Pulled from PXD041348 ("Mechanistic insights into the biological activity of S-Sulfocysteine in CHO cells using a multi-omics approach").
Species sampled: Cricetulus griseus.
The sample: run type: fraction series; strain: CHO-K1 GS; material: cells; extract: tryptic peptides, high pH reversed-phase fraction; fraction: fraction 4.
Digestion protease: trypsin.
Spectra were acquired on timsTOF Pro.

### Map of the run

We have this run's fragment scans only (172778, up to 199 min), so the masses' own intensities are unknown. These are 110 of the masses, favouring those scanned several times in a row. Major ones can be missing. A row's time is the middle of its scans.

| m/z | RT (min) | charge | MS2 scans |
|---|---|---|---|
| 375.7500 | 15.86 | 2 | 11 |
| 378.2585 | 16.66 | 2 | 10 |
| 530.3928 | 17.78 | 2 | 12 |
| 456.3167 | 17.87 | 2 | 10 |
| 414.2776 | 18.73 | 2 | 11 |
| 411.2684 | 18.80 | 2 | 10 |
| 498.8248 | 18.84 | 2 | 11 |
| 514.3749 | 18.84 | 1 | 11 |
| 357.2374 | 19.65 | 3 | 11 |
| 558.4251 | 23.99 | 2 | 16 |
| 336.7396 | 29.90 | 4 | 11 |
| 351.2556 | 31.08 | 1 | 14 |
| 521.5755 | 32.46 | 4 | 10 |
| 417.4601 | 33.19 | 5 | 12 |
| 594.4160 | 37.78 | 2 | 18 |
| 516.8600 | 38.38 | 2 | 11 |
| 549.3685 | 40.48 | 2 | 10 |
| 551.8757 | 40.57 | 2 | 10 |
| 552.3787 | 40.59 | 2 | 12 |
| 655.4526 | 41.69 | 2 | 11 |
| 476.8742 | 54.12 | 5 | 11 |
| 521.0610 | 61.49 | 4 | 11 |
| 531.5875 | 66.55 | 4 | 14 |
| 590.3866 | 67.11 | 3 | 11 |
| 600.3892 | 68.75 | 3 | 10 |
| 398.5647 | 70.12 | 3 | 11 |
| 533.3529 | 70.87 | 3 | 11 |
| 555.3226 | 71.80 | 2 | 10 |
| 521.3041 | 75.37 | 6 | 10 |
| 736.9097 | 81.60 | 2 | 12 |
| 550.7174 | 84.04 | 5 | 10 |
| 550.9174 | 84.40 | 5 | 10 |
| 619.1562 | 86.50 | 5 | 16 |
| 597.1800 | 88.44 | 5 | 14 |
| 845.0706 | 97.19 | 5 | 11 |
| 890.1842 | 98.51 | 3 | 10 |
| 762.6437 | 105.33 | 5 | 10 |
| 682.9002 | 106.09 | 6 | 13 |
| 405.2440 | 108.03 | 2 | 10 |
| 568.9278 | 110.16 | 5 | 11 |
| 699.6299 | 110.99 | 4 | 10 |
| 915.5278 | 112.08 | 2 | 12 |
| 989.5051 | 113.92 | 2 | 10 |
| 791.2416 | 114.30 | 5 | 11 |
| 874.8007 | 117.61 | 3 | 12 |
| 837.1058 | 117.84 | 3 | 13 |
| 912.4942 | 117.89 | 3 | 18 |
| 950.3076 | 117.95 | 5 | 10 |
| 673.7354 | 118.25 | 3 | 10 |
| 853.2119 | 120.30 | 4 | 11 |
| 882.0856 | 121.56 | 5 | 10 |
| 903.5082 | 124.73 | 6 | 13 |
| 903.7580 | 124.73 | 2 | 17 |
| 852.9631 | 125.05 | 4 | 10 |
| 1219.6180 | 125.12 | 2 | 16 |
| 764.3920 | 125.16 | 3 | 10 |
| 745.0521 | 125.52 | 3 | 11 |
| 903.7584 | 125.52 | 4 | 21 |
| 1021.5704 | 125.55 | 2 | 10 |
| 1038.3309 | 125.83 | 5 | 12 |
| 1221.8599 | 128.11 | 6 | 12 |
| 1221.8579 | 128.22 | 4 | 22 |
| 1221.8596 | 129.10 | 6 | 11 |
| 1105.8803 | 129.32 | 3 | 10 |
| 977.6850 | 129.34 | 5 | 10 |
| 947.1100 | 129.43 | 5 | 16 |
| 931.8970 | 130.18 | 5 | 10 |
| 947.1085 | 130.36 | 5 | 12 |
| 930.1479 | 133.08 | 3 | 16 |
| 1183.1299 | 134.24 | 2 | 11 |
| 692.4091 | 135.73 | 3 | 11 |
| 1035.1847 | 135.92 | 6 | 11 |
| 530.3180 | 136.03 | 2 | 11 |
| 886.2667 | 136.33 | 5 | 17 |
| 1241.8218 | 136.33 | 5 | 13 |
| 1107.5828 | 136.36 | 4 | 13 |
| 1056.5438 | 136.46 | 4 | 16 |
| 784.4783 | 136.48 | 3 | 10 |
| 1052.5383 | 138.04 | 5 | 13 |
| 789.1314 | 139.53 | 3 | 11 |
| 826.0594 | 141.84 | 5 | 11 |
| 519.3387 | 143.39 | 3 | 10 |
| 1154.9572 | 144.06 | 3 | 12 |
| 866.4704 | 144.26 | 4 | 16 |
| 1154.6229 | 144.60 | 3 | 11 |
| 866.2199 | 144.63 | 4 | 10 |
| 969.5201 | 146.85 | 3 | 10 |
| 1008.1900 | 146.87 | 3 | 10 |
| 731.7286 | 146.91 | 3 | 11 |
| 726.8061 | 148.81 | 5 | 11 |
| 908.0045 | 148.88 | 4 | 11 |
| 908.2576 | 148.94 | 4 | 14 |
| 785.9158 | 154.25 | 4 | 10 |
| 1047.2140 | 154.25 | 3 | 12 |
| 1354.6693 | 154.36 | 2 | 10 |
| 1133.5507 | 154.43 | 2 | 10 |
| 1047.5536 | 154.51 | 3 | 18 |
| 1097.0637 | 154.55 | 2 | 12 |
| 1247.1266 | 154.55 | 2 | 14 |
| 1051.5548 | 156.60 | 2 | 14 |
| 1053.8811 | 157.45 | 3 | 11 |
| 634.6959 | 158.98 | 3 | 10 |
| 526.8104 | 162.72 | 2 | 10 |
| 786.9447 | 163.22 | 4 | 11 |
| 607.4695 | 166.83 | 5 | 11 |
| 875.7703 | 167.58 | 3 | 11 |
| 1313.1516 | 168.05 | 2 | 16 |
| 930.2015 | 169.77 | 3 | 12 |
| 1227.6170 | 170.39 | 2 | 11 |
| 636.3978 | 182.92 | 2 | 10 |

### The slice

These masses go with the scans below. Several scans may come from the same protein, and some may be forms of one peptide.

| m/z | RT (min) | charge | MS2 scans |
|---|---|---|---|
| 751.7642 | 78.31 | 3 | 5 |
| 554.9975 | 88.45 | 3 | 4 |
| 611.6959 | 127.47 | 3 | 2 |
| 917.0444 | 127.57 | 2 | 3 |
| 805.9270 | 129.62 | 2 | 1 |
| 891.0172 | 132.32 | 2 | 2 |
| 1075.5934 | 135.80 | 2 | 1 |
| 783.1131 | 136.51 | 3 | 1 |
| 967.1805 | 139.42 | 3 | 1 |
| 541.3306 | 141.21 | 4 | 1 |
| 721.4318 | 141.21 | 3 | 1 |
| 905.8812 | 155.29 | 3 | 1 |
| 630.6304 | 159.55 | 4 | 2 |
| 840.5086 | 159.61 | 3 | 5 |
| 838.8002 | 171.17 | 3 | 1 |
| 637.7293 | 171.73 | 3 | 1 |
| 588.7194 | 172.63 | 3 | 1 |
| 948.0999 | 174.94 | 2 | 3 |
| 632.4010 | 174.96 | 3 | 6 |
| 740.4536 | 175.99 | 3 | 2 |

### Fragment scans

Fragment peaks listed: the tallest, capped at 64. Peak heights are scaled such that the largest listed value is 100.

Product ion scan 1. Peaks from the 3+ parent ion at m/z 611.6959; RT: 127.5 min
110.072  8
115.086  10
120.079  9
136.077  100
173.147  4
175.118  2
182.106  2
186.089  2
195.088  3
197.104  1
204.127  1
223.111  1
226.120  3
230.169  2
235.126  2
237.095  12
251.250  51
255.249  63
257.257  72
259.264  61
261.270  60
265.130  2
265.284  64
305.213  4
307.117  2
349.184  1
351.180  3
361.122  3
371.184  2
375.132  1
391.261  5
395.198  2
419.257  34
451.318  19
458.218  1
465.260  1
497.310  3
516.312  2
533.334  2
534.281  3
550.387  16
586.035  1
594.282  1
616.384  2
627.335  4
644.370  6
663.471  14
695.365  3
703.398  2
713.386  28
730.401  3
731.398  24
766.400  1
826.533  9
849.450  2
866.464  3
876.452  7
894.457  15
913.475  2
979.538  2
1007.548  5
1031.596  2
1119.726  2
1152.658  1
Peak annotations: 451.318 y1 +K(tmtpro), 550.387 y2 +V, 663.471 y3 +L, 826.533 y4 +Y, 419.257 b1 +(tmtpro)-N, 516.312 b2 +P, 644.370 b3 +Q, 731.398 b4 +S, 894.457 b5 +Y, 1007.548 b6 +L, 627.335 b3-NH3, 713.386 b4-H2O, 876.452 b5-H2O, 391.261 a1, 866.464 a5, 136.077 imm(Y), 305.213 tag ion
Match: (tmtpro)-NPQSYLYLVK(tmtpro), probability 99%
Source protein: Unconventional myosin-Ic (Myo1c, A0A8C2M4C8)

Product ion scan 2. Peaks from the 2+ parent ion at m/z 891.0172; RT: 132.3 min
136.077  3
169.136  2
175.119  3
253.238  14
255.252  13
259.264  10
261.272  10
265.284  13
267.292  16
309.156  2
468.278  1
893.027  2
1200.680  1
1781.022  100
Peak annotations: 175.119 y1 +R, 1200.680 y11, 468.278 b1 +(tmtpro)-Y, 1781.022 precursor, 136.077 imm(Y)
Match: (tmtpro)-YIGPVLVSVNPYR, probability 85% or anything else, probability 15%
Source protein: Unconventional myosin-Ic (Myo1c, A0A8C2M4C8)

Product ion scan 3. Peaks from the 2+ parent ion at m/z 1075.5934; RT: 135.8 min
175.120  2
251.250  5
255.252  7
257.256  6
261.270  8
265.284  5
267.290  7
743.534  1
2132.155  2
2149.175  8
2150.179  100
Peak annotations: 175.120 y1 +R, 743.534 b4, 2150.179 precursor
Match: (tmtpro)-LLLVQTGSSSPC(cam)LDLSR, probability 60% or anything else, probability 40%
Source protein: Pantothenate kinase 4 (I79_022920, G3IGK3), if the peptide is right

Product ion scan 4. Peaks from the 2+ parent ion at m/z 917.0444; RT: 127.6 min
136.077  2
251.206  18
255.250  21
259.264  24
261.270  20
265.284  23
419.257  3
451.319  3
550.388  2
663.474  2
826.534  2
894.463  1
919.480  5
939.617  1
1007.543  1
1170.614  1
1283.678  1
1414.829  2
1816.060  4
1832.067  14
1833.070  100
The same neutral mass as scan 1, at another charge and at about the same time. The peaks in common include that scan's b1, b5, b6, y1, y2, y3 and y4.
Peak annotations: 451.319 y1 +K(tmtpro), 550.388 y2 +V, 663.474 y3 +L, 826.534 y4 +Y, 939.617 y5 +L, 1414.829 y9, 419.257 b1 +(tmtpro)-N, 894.463 b5, 1007.543 b6 +L, 1170.614 b7 +Y, 1833.070 precursor, 136.077 imm(Y)
Match: (tmtpro)-NPQSYLYLVK(tmtpro), probability 90%
Source protein: Unconventional myosin-Ic (Myo1c, A0A8C2M4C8)

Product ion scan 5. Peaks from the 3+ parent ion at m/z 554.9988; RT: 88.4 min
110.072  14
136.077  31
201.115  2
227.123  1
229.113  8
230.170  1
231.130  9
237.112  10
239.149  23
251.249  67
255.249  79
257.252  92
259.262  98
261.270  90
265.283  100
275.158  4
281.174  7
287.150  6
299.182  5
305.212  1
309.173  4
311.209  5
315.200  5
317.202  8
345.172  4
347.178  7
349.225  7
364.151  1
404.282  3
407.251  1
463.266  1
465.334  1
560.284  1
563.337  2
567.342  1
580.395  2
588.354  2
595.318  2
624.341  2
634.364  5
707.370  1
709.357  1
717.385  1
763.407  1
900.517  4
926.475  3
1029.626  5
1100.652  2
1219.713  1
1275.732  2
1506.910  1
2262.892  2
Peak annotations: 563.337 y4, 634.364 y5 +A, 763.407 y6 +E, 926.475 y7 +Y, 1029.626 b3 +(tmtpro)-K(tmtpro)YE, 1100.652 b4 +A, 309.173 y5-NH3(2+), 136.077 imm(Y), 305.212 tag ion
Match: (tmtpro)-K(tmtpro)YEAFLQR, probability 90%
Source protein: Unconventional myosin-Ic (Myo1c, A0A8C2M4C8)

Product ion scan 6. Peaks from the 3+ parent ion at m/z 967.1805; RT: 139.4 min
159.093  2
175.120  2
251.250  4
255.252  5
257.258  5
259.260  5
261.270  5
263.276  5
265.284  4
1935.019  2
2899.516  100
Peak annotations: 175.120 y1 +R, 2899.516 precursor, 159.093 imm(W)
Match: (tmtpro)-SLC(cam)PETWPTWAGRPQDGVAVLVR, probability 60% or anything else, probability 40%
Source protein: Unconventional myosin-Ic (Myo1c, A0A8C2M4C8), if the peptide is right

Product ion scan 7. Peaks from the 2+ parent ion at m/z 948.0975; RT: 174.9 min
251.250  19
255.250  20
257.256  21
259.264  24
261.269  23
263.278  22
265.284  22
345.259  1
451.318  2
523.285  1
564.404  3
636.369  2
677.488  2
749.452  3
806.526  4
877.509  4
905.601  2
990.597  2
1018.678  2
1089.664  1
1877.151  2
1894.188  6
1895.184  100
Peak annotations: 451.318 y1 +K(tmtpro), 564.404 y2 +L, 677.488 y3 +I, 806.526 y4 +E, 905.601 y5 +V, 1018.678 y6 +L, 523.285 b2 +(tmtpro)-MS, 636.369 b3 +L, 749.452 b4 +L, 877.509 b5 +Q, 990.597 b6 +L, 1089.664 b7 +V, 1895.184 precursor
Match: (tmtpro)-MSLLQLVEILK(tmtpro), probability 90%
Source protein: Unconventional myosin-Ic (Myo1c, A0A8C2M4C8)

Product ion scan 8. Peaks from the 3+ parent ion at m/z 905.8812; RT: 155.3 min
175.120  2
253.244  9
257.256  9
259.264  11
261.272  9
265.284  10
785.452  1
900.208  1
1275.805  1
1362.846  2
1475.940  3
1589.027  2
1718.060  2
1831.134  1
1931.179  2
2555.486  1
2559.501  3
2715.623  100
Peak annotations: 175.120 y1 +R, 785.452 y7, 1275.805 b7, 1362.846 b8 +S, 1475.940 b9 +I, 1589.027 b10 +I, 1718.060 b11 +E, 1931.179 b13 +NV, 900.208 precursor-NH3(3+), 2715.623 precursor
Match: (tmtpro)-SLK(tmtpro)PGALSIIENVPTIEGLR, probability 90%
Source protein: Actin, cytoplasmic 1 (H671_8g19562, A0A061HWQ2)

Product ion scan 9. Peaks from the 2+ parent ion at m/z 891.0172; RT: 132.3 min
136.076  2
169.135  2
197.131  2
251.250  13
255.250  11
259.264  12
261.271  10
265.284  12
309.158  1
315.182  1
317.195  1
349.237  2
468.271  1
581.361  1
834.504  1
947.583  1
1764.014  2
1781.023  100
Peak annotations: 468.271 b1 +(tmtpro)-Y, 581.361 b2 +I, 834.504 b5 +GPV, 947.583 b6 +L, 1781.023 precursor, 136.076 imm(Y)
Match: (tmtpro)-YIGPVLVSVNPYR, probability 85% or anything else, probability 15%
Source protein: Unconventional myosin-Ic (Myo1c, A0A8C2M4C8)

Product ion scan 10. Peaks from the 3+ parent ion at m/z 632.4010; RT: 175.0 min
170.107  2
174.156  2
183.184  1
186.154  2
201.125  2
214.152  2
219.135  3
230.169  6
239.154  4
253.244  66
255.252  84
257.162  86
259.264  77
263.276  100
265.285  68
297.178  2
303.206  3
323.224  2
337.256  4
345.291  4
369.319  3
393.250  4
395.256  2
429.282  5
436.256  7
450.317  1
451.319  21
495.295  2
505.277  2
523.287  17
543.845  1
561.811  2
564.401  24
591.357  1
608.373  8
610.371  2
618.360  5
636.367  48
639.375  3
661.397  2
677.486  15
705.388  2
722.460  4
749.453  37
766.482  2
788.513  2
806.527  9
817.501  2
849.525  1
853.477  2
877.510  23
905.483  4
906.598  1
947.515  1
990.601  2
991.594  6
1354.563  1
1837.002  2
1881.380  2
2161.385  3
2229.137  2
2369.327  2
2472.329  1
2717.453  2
Same neutral mass as scan 7, in a different charge state and at about the same time. Recurring here: scan 7's b3, b4, b5, b6, y1, y2, y3 and y4.
Peak annotations: 451.319 y1 +K(tmtpro), 564.401 y2 +L, 677.486 y3 +I, 806.527 y4 +E, 436.256 b1 +(tmtpro)-M, 523.287 b2 +S, 636.367 b3 +L, 749.453 b4 +L, 877.510 b5 +Q, 990.601 b6 +L, 788.513 y4-H2O, 395.256 y4-NH3(2+), 505.277 b2-H2O, 618.360 b3-H2O, 495.295 a2, 608.373 a3
Match: (tmtpro)-MSLLQLVEILK(tmtpro), probability 99%
Source protein: Unconventional myosin-Ic (Myo1c, A0A8C2M4C8)

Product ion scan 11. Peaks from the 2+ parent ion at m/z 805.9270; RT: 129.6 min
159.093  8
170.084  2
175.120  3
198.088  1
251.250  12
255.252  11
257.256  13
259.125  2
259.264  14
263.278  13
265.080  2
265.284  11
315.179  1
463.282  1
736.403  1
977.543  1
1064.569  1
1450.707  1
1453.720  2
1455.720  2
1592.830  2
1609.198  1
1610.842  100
Peak annotations: 175.120 y1 +R, 463.282 b2 +(tmtpro)-SA, 736.403 b4 +IC(cam), 977.543 b6 +IQ, 1064.569 b7 +S, 1610.842 precursor, 159.093 imm(W)
Match: (tmtpro)-SAIC(cam)IQSWWR, probability 90%
Source protein: Unconventional myosin-Ic (Myo1c, A0A8C2M4C8)

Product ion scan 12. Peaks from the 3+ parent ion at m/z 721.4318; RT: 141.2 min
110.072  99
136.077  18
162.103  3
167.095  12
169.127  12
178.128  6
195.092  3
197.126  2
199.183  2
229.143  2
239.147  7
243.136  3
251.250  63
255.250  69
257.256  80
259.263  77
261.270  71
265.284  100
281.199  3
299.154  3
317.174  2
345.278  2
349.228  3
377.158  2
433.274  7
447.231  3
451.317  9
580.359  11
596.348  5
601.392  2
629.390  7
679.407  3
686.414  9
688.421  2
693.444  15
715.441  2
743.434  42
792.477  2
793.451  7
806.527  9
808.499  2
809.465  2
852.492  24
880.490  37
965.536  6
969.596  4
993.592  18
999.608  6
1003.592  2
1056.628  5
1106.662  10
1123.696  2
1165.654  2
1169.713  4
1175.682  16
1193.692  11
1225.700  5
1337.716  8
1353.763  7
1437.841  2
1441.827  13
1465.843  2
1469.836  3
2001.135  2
Peak annotations: 451.317 y1 +K(tmtpro), 580.359 y2 +E, 693.444 y3 +L, 806.527 y4 +L, 969.596 y5 +Y, 1056.628 y6 +S, 1169.713 y7 +L, 433.274 b2 +(tmtpro)-GA, 629.390 b4 +PV, 686.414 b5 +G, 743.434 b6 +G, 880.490 b7 +H, 993.592 b8 +I, 1106.662 b9 +L, 1193.692 b10 +S, 1469.836 b12 +YL, 1175.682 b10-H2O, 715.441 a6, 852.492 a7, 110.072 imm(H), 136.077 imm(Y)
Match: (tmtpro)-GAPVGGHILSYLLEK(tmtpro), probability 99%
Source protein: Unconventional myosin-Ic (Myo1c, A0A8C2M4C8)

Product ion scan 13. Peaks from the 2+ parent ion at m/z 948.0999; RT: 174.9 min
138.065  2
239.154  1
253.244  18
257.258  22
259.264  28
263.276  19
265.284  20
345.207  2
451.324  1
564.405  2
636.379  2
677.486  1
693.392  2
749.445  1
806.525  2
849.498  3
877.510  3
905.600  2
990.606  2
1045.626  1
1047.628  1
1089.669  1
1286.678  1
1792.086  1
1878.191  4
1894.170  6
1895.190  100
Same neutral mass as scan 10, in a different charge state and at about the same time. The peaks in common include scan 10's b3, b4, b5, b6, y1, y2, y3 and y4.
Peak annotations: 451.324 y1 +K(tmtpro), 564.405 y2 +L, 677.486 y3 +I, 806.525 y4 +E, 905.600 y5 +V, 636.379 b3 +(tmtpro)-MSL, 749.445 b4 +L, 877.510 b5 +Q, 990.606 b6 +L, 1089.669 b7 +V, 1895.190 precursor
Match: (tmtpro)-MSLLQLVEILK(tmtpro), probability 90%
Source protein: Unconventional myosin-Ic (Myo1c, A0A8C2M4C8)

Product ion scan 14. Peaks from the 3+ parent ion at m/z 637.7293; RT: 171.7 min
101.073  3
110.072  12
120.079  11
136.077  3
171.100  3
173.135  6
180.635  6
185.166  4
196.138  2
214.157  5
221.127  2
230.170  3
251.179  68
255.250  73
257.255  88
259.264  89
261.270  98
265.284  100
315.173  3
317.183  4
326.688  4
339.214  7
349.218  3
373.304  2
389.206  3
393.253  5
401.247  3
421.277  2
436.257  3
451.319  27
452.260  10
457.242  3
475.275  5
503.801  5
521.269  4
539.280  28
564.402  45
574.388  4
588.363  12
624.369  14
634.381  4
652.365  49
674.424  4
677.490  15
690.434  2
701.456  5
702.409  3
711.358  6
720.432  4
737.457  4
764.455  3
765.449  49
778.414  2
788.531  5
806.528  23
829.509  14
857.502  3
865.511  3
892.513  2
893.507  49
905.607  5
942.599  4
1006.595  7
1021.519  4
Against scan 13, the neutral mass is about 15.98 Da heavier. Shared peaks include that scan's y1, y2, y3, y4 and y5. Moved by the same mass: scan 13's b3 to 652.365, b5 to 893.507, b6 to 1006.595.
Peak annotations: 451.319 y1 +K(tmtpro), 564.402 y2 +L, 677.490 y3 +I, 806.528 y4 +E, 905.607 y5 +V, 539.280 b2 +(tmtpro)-M(ox)S, 652.365 b3 +L, 765.449 b4 +L, 893.507 b5 +Q, 1006.595 b6 +L, 521.269 b2-H2O, 588.363 b3-CH4SO, 829.509 b5-CH4SO, 942.599 b6-CH4SO, 624.369 a3, 737.457 a4, 865.511 a5
Match: (tmtpro)-M(ox)SLLQLVEILK(tmtpro), probability 99%
Source protein: Unconventional myosin-Ic (Myo1c, A0A8C2M4C8)

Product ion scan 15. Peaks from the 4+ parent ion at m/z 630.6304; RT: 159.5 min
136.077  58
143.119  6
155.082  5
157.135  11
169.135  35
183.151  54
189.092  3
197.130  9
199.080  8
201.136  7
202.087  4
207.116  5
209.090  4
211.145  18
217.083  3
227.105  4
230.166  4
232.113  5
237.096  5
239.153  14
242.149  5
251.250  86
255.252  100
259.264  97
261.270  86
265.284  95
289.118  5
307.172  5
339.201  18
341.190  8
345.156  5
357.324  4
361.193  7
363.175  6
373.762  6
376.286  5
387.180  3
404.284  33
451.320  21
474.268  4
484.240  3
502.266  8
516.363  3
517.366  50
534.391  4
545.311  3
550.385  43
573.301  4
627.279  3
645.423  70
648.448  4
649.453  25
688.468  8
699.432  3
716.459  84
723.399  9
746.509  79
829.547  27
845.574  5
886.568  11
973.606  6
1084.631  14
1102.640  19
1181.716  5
Peak annotations: 451.320 y1 +K(tmtpro), 550.385 y2 +V, 649.453 y3 +V, 746.509 y4 +P, 373.762 y4(2+), 845.574 y5 +V, 404.284 b1 +(tmtpro)-V, 517.366 b2 +L, 645.423 b3 +Q, 716.459 b4 +A, 829.547 b5 +L, 886.568 b6 +G, 973.606 b7 +S, 1102.640 b8 +E, 699.432 b4-NH3, 1084.631 b8-H2O, 376.286 a1, 688.468 a4, 169.135 internal VP-CO, 183.151 internal PI-CO, 197.130 internal VP, 211.145 internal PI, 217.083 internal SE, 242.149 internal LQ, 339.201 internal PIQ, 502.266 internal PIQY, 573.301 internal PIQYA, 136.077 imm(Y)
Match: (tmtpro)-VLQALGSEPIQYAVPVVK(tmtpro), probability 99%
Source protein: Unconventional myosin-Ic (Myo1c, A0A8C2M4C8)

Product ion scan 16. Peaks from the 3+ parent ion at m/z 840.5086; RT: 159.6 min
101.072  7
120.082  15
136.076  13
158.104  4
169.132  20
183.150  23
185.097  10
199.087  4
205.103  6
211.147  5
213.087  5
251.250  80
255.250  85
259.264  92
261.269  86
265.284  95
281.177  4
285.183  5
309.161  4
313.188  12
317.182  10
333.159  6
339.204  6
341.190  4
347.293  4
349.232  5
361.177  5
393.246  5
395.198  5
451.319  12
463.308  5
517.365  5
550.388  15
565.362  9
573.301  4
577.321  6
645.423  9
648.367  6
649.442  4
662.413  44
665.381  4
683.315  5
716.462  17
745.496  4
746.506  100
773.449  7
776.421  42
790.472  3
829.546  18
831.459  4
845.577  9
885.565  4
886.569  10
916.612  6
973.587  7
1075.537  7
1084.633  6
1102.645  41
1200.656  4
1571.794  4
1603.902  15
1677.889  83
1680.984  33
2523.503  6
Same neutral mass as scan 15, at another charge and at about the same time. The peaks in common include scan 15's b5, b6, b7, b8, y1, y2, y4 and y5.
Peak annotations: 451.319 y1 +K(tmtpro), 550.388 y2 +V, 746.506 y4 +PV, 845.577 y5 +V, 916.612 y6 +A, 517.365 b2 +(tmtpro)-VL, 645.423 b3 +Q, 716.462 b4 +A, 829.546 b5 +L, 886.569 b6 +G, 973.587 b7 +S, 1102.645 b8 +E, 1603.902 b12, 1084.633 b8-H2O, 313.188 internal LQA, 339.204 internal PIQ, 573.301 internal PIQYA, 101.072 imm(Q), 136.076 imm(Y)
Match: (tmtpro)-VLQALGSEPIQYAVPVVK(tmtpro), probability 99%
Source protein: Unconventional myosin-Ic (Myo1c, A0A8C2M4C8)

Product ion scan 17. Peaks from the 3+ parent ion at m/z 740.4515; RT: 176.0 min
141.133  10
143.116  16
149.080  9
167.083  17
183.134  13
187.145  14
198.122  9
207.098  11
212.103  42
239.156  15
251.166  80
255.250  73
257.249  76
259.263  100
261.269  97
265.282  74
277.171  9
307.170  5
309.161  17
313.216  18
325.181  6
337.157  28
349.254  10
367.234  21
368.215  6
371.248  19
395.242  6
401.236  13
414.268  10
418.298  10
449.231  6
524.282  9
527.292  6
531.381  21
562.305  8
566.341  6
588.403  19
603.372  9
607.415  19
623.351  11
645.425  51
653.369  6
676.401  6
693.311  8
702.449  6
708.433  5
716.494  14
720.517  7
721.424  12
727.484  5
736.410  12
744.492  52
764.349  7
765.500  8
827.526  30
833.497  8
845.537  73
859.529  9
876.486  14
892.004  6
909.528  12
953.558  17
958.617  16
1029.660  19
Peak annotations: none made
Match: not identified

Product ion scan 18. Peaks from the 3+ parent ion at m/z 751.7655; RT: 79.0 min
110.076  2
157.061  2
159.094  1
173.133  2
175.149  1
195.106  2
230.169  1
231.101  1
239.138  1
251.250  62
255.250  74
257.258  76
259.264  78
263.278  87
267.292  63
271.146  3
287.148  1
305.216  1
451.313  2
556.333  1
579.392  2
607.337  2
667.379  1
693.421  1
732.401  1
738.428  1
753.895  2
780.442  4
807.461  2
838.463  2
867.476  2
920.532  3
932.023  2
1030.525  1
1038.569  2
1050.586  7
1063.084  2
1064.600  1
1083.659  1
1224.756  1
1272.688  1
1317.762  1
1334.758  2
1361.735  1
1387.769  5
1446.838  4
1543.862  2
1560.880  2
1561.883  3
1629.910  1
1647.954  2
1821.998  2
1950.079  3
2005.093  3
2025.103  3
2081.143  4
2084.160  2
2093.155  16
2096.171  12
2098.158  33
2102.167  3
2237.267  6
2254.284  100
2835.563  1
Peak annotations: 451.313 y1 +K(tmtpro), 579.392 y2 +Q, 693.421 y3 +N, 807.461 y4 +N, 920.532 y5 +I, 867.476 b4, 667.379 b8(2+), 1446.838 b9 +I, 1560.880 b10 +N, 1543.862 b10-NH3, 305.216 tag ion, 1561.883 b10 M+1
Match: (tmtpro)-DQRYPRNVINNQK(tmtpro), probability 30% or anything else, probability 70%
Source protein: Phospholipid-transporting ATPase (LOC100773673, A0A9J7GAJ5), if the peptide is right

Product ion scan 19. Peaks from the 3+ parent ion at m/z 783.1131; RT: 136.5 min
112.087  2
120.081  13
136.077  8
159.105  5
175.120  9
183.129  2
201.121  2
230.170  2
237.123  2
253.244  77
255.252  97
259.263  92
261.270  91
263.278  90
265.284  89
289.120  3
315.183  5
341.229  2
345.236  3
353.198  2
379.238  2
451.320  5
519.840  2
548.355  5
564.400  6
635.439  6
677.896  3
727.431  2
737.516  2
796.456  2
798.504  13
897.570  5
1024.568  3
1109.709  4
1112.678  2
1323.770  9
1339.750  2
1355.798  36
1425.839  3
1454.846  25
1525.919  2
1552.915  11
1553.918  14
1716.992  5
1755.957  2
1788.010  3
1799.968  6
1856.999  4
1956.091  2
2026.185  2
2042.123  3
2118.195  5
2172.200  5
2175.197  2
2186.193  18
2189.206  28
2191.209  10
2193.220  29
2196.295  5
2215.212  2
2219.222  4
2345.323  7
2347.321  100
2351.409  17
Peak annotations: 175.120 y1 +R, 548.355 y4 +LLF, 1323.770 y8, 1755.957 y12, 1856.999 y13 +T, 1956.091 y14 +V, 796.456 b5, 1024.568 b7 +LD, 1799.968 b11, 2026.185 b13 +LL, 1552.915 b9-H2O, 2347.321 precursor, 112.087 imm(R-NH3), 120.081 imm(F), 1553.918 b9-H2O M+1
Match: (tmtpro)-SVTGFLDK(tmtpro)NNDLLFR, probability 75% or anything else, probability 25%
Source protein: Unconventional myosin-Ic (Myo1c, A0A8C2M4C8), if the peptide is right

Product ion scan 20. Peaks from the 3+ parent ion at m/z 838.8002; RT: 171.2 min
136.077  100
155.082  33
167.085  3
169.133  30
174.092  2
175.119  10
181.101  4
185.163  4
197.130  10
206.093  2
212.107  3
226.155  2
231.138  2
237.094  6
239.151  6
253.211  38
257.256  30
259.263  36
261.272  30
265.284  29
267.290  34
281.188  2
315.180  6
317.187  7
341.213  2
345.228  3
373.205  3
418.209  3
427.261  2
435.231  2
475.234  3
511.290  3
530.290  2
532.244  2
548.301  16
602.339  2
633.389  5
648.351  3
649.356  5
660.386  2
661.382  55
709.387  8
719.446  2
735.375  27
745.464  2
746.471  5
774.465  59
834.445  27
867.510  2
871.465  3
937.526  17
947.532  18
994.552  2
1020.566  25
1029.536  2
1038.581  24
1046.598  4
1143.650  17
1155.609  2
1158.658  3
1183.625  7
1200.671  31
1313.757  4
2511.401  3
Peak annotations: 175.119 y1 +R, 435.231 y3 +PY, 648.351 y5 +VN, 735.375 y6 +S, 834.445 y7 +V, 947.532 y8 +L, 1046.598 y9 +V, 1143.650 y10 +P, 1200.671 y11 +G, 1313.757 y12 +I, 548.301 b2 +(tmtpro)-EN, 661.382 b3 +L, 774.465 b4 +I, 937.526 b5 +Y, 1038.581 b6 +T, 418.209 y3-NH3, 532.244 y4-NH3, 530.290 b2-H2O, 1020.566 b6-H2O, 1183.625 b7-H2O, 633.389 a3, 746.471 a4, 155.082 internal GP, 169.133 internal PV-CO, 197.130 internal PV, 136.077 imm(Y)
Match: (tmtpro)-ENLIYTYIGPVLVSVNPYR, probability 99%
Source protein: Unconventional myosin-Ic (Myo1c, A0A8C2M4C8)

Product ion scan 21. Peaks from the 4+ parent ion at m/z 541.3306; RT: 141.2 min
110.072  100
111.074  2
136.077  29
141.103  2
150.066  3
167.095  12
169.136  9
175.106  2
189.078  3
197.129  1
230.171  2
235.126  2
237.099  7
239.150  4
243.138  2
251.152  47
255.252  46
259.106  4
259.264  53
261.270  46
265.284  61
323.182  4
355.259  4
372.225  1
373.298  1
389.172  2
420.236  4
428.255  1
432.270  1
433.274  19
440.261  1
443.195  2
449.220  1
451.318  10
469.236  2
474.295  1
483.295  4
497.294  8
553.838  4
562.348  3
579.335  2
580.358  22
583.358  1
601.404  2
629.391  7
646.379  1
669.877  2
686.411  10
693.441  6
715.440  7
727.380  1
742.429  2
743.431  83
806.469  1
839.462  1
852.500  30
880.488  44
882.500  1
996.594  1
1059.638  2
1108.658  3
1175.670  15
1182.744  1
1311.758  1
The same neutral mass as scan 12, in a different charge state and at about the same time. The peaks in common include that scan's b2, b4, b5, b6, b7, y1, y2 and y3.
Peak annotations: 451.318 y1 +K(tmtpro), 580.358 y2 +E, 693.441 y3 +L, 433.274 b2 +(tmtpro)-GA, 629.391 b4 +PV, 686.411 b5 +G, 743.431 b6 +G, 880.488 b7 +H, 497.294 b8(2+) +I, 553.838 b9(2+) +L, 562.348 y2-H2O, 1175.670 b10-H2O, 669.877 b11-H2O(2+), 715.440 a6, 852.500 a7, 197.129 internal PV, 110.072 imm(H), 136.077 imm(Y), 111.074 imm(H) M+1
Match: (tmtpro)-GAPVGGHILSYLLEK(tmtpro), probability 90%
Source protein: Unconventional myosin-Ic (Myo1c, A0A8C2M4C8)

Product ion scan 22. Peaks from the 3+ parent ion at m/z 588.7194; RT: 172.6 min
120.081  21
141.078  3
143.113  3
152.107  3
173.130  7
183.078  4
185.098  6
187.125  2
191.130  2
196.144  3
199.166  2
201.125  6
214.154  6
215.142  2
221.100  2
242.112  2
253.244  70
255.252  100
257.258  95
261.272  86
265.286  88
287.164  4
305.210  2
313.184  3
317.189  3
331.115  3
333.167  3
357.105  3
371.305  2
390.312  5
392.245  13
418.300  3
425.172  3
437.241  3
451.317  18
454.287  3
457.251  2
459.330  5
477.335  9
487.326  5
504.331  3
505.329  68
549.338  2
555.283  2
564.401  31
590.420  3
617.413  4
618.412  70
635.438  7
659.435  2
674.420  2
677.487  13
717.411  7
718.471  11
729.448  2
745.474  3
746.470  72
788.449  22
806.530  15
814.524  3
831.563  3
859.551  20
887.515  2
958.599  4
Relative to scan 7, the neutral mass is about 131.04 Da lighter. Recurring here: that scan's y1, y2, y3 and y4. Moved by the same mass: scan 7's b2 to 392.245 (b1 here), b3 to 505.329 (b2 here), b4 to 618.412 (b3 here), b5 to 746.470 (b4 here), b6 to 859.551 (b5 here).
Peak annotations: 451.317 y1 +K(tmtpro), 564.401 y2 +L, 677.487 y3 +I, 806.530 y4 +E, 392.245 b1 +(tmtpro)-S, 505.329 b2 +L, 618.412 b3 +L, 746.470 b4 +Q, 859.551 b5 +L, 729.448 b4-NH3, 477.335 a2, 590.420 a3, 718.471 a4, 831.563 a5
Match: (tmtpro)-SLLQLVEILK(tmtpro), probability 99%
Source protein: Unconventional myosin-Ic (Myo1c, A0A8C2M4C8)

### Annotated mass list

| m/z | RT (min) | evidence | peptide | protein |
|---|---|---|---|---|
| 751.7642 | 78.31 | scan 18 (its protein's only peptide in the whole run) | (tmtpro)-DQRYPRNVINNQK(tmtpro) (only a guess) | Phospholipid-transporting ATPase (A0A9J7GAJ5), if the peptide is right (rests on one peptide) |
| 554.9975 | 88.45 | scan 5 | (tmtpro)-K(tmtpro)YEAFLQR | Myo1c |
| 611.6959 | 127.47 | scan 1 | (tmtpro)-NPQSYLYLVK(tmtpro) | Myo1c |
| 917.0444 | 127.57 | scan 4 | (tmtpro)-NPQSYLYLVK(tmtpro) | Myo1c |
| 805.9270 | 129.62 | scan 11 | (tmtpro)-SAIC(cam)IQSWWR | Myo1c |
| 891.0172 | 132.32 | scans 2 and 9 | (tmtpro)-YIGPVLVSVNPYR | Myo1c |
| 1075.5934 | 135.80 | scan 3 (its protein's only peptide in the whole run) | (tmtpro)-LLLVQTGSSSPC(cam)LDLSR (uncertain) | Pantothenate kinase 4 (G3IGK3), if the peptide is right (rests on one peptide) |
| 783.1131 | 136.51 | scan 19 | (tmtpro)-SVTGFLDK(tmtpro)NNDLLFR (uncertain) | Myo1c, if the peptide is right |
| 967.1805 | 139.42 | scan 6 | (tmtpro)-SLC(cam)PETWPTWAGRPQDGVAVLVR (uncertain) | Myo1c, if the peptide is right |
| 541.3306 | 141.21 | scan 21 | (tmtpro)-GAPVGGHILSYLLEK(tmtpro) | Myo1c |
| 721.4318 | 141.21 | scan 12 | (tmtpro)-GAPVGGHILSYLLEK(tmtpro) | Myo1c |
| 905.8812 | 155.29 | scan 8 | (tmtpro)-SLK(tmtpro)PGALSIIENVPTIEGLR | Actin, cytoplasmic 1 (A0A061HWQ2) |
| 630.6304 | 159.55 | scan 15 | (tmtpro)-VLQALGSEPIQYAVPVVK(tmtpro) | Myo1c |
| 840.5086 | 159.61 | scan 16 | (tmtpro)-VLQALGSEPIQYAVPVVK(tmtpro) | Myo1c |
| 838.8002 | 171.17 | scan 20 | (tmtpro)-ENLIYTYIGPVLVSVNPYR | Myo1c |
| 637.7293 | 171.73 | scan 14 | (tmtpro)-M(ox)SLLQLVEILK(tmtpro) | Myo1c |
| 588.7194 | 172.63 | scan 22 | (tmtpro)-SLLQLVEILK(tmtpro) | Myo1c |
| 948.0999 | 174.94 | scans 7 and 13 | (tmtpro)-MSLLQLVEILK(tmtpro) | Myo1c |
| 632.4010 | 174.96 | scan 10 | (tmtpro)-MSLLQLVEILK(tmtpro) | Myo1c |
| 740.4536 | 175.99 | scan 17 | not assigned | - |

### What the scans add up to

- Scans 1, 2, 4, 5, 7, 9, 10, 11, 12, 13, 14, 15, 16, 20, 21 and 22: 9 peptides of Unconventional myosin-Ic (Myo1c, A0A8C2M4C8). These scans cover residues 73-91, 210-224, 260-269, 606-616, 667-674, 760-769 and 910-927 of its 1063 residues. Scans 6 and 19 may belong here too.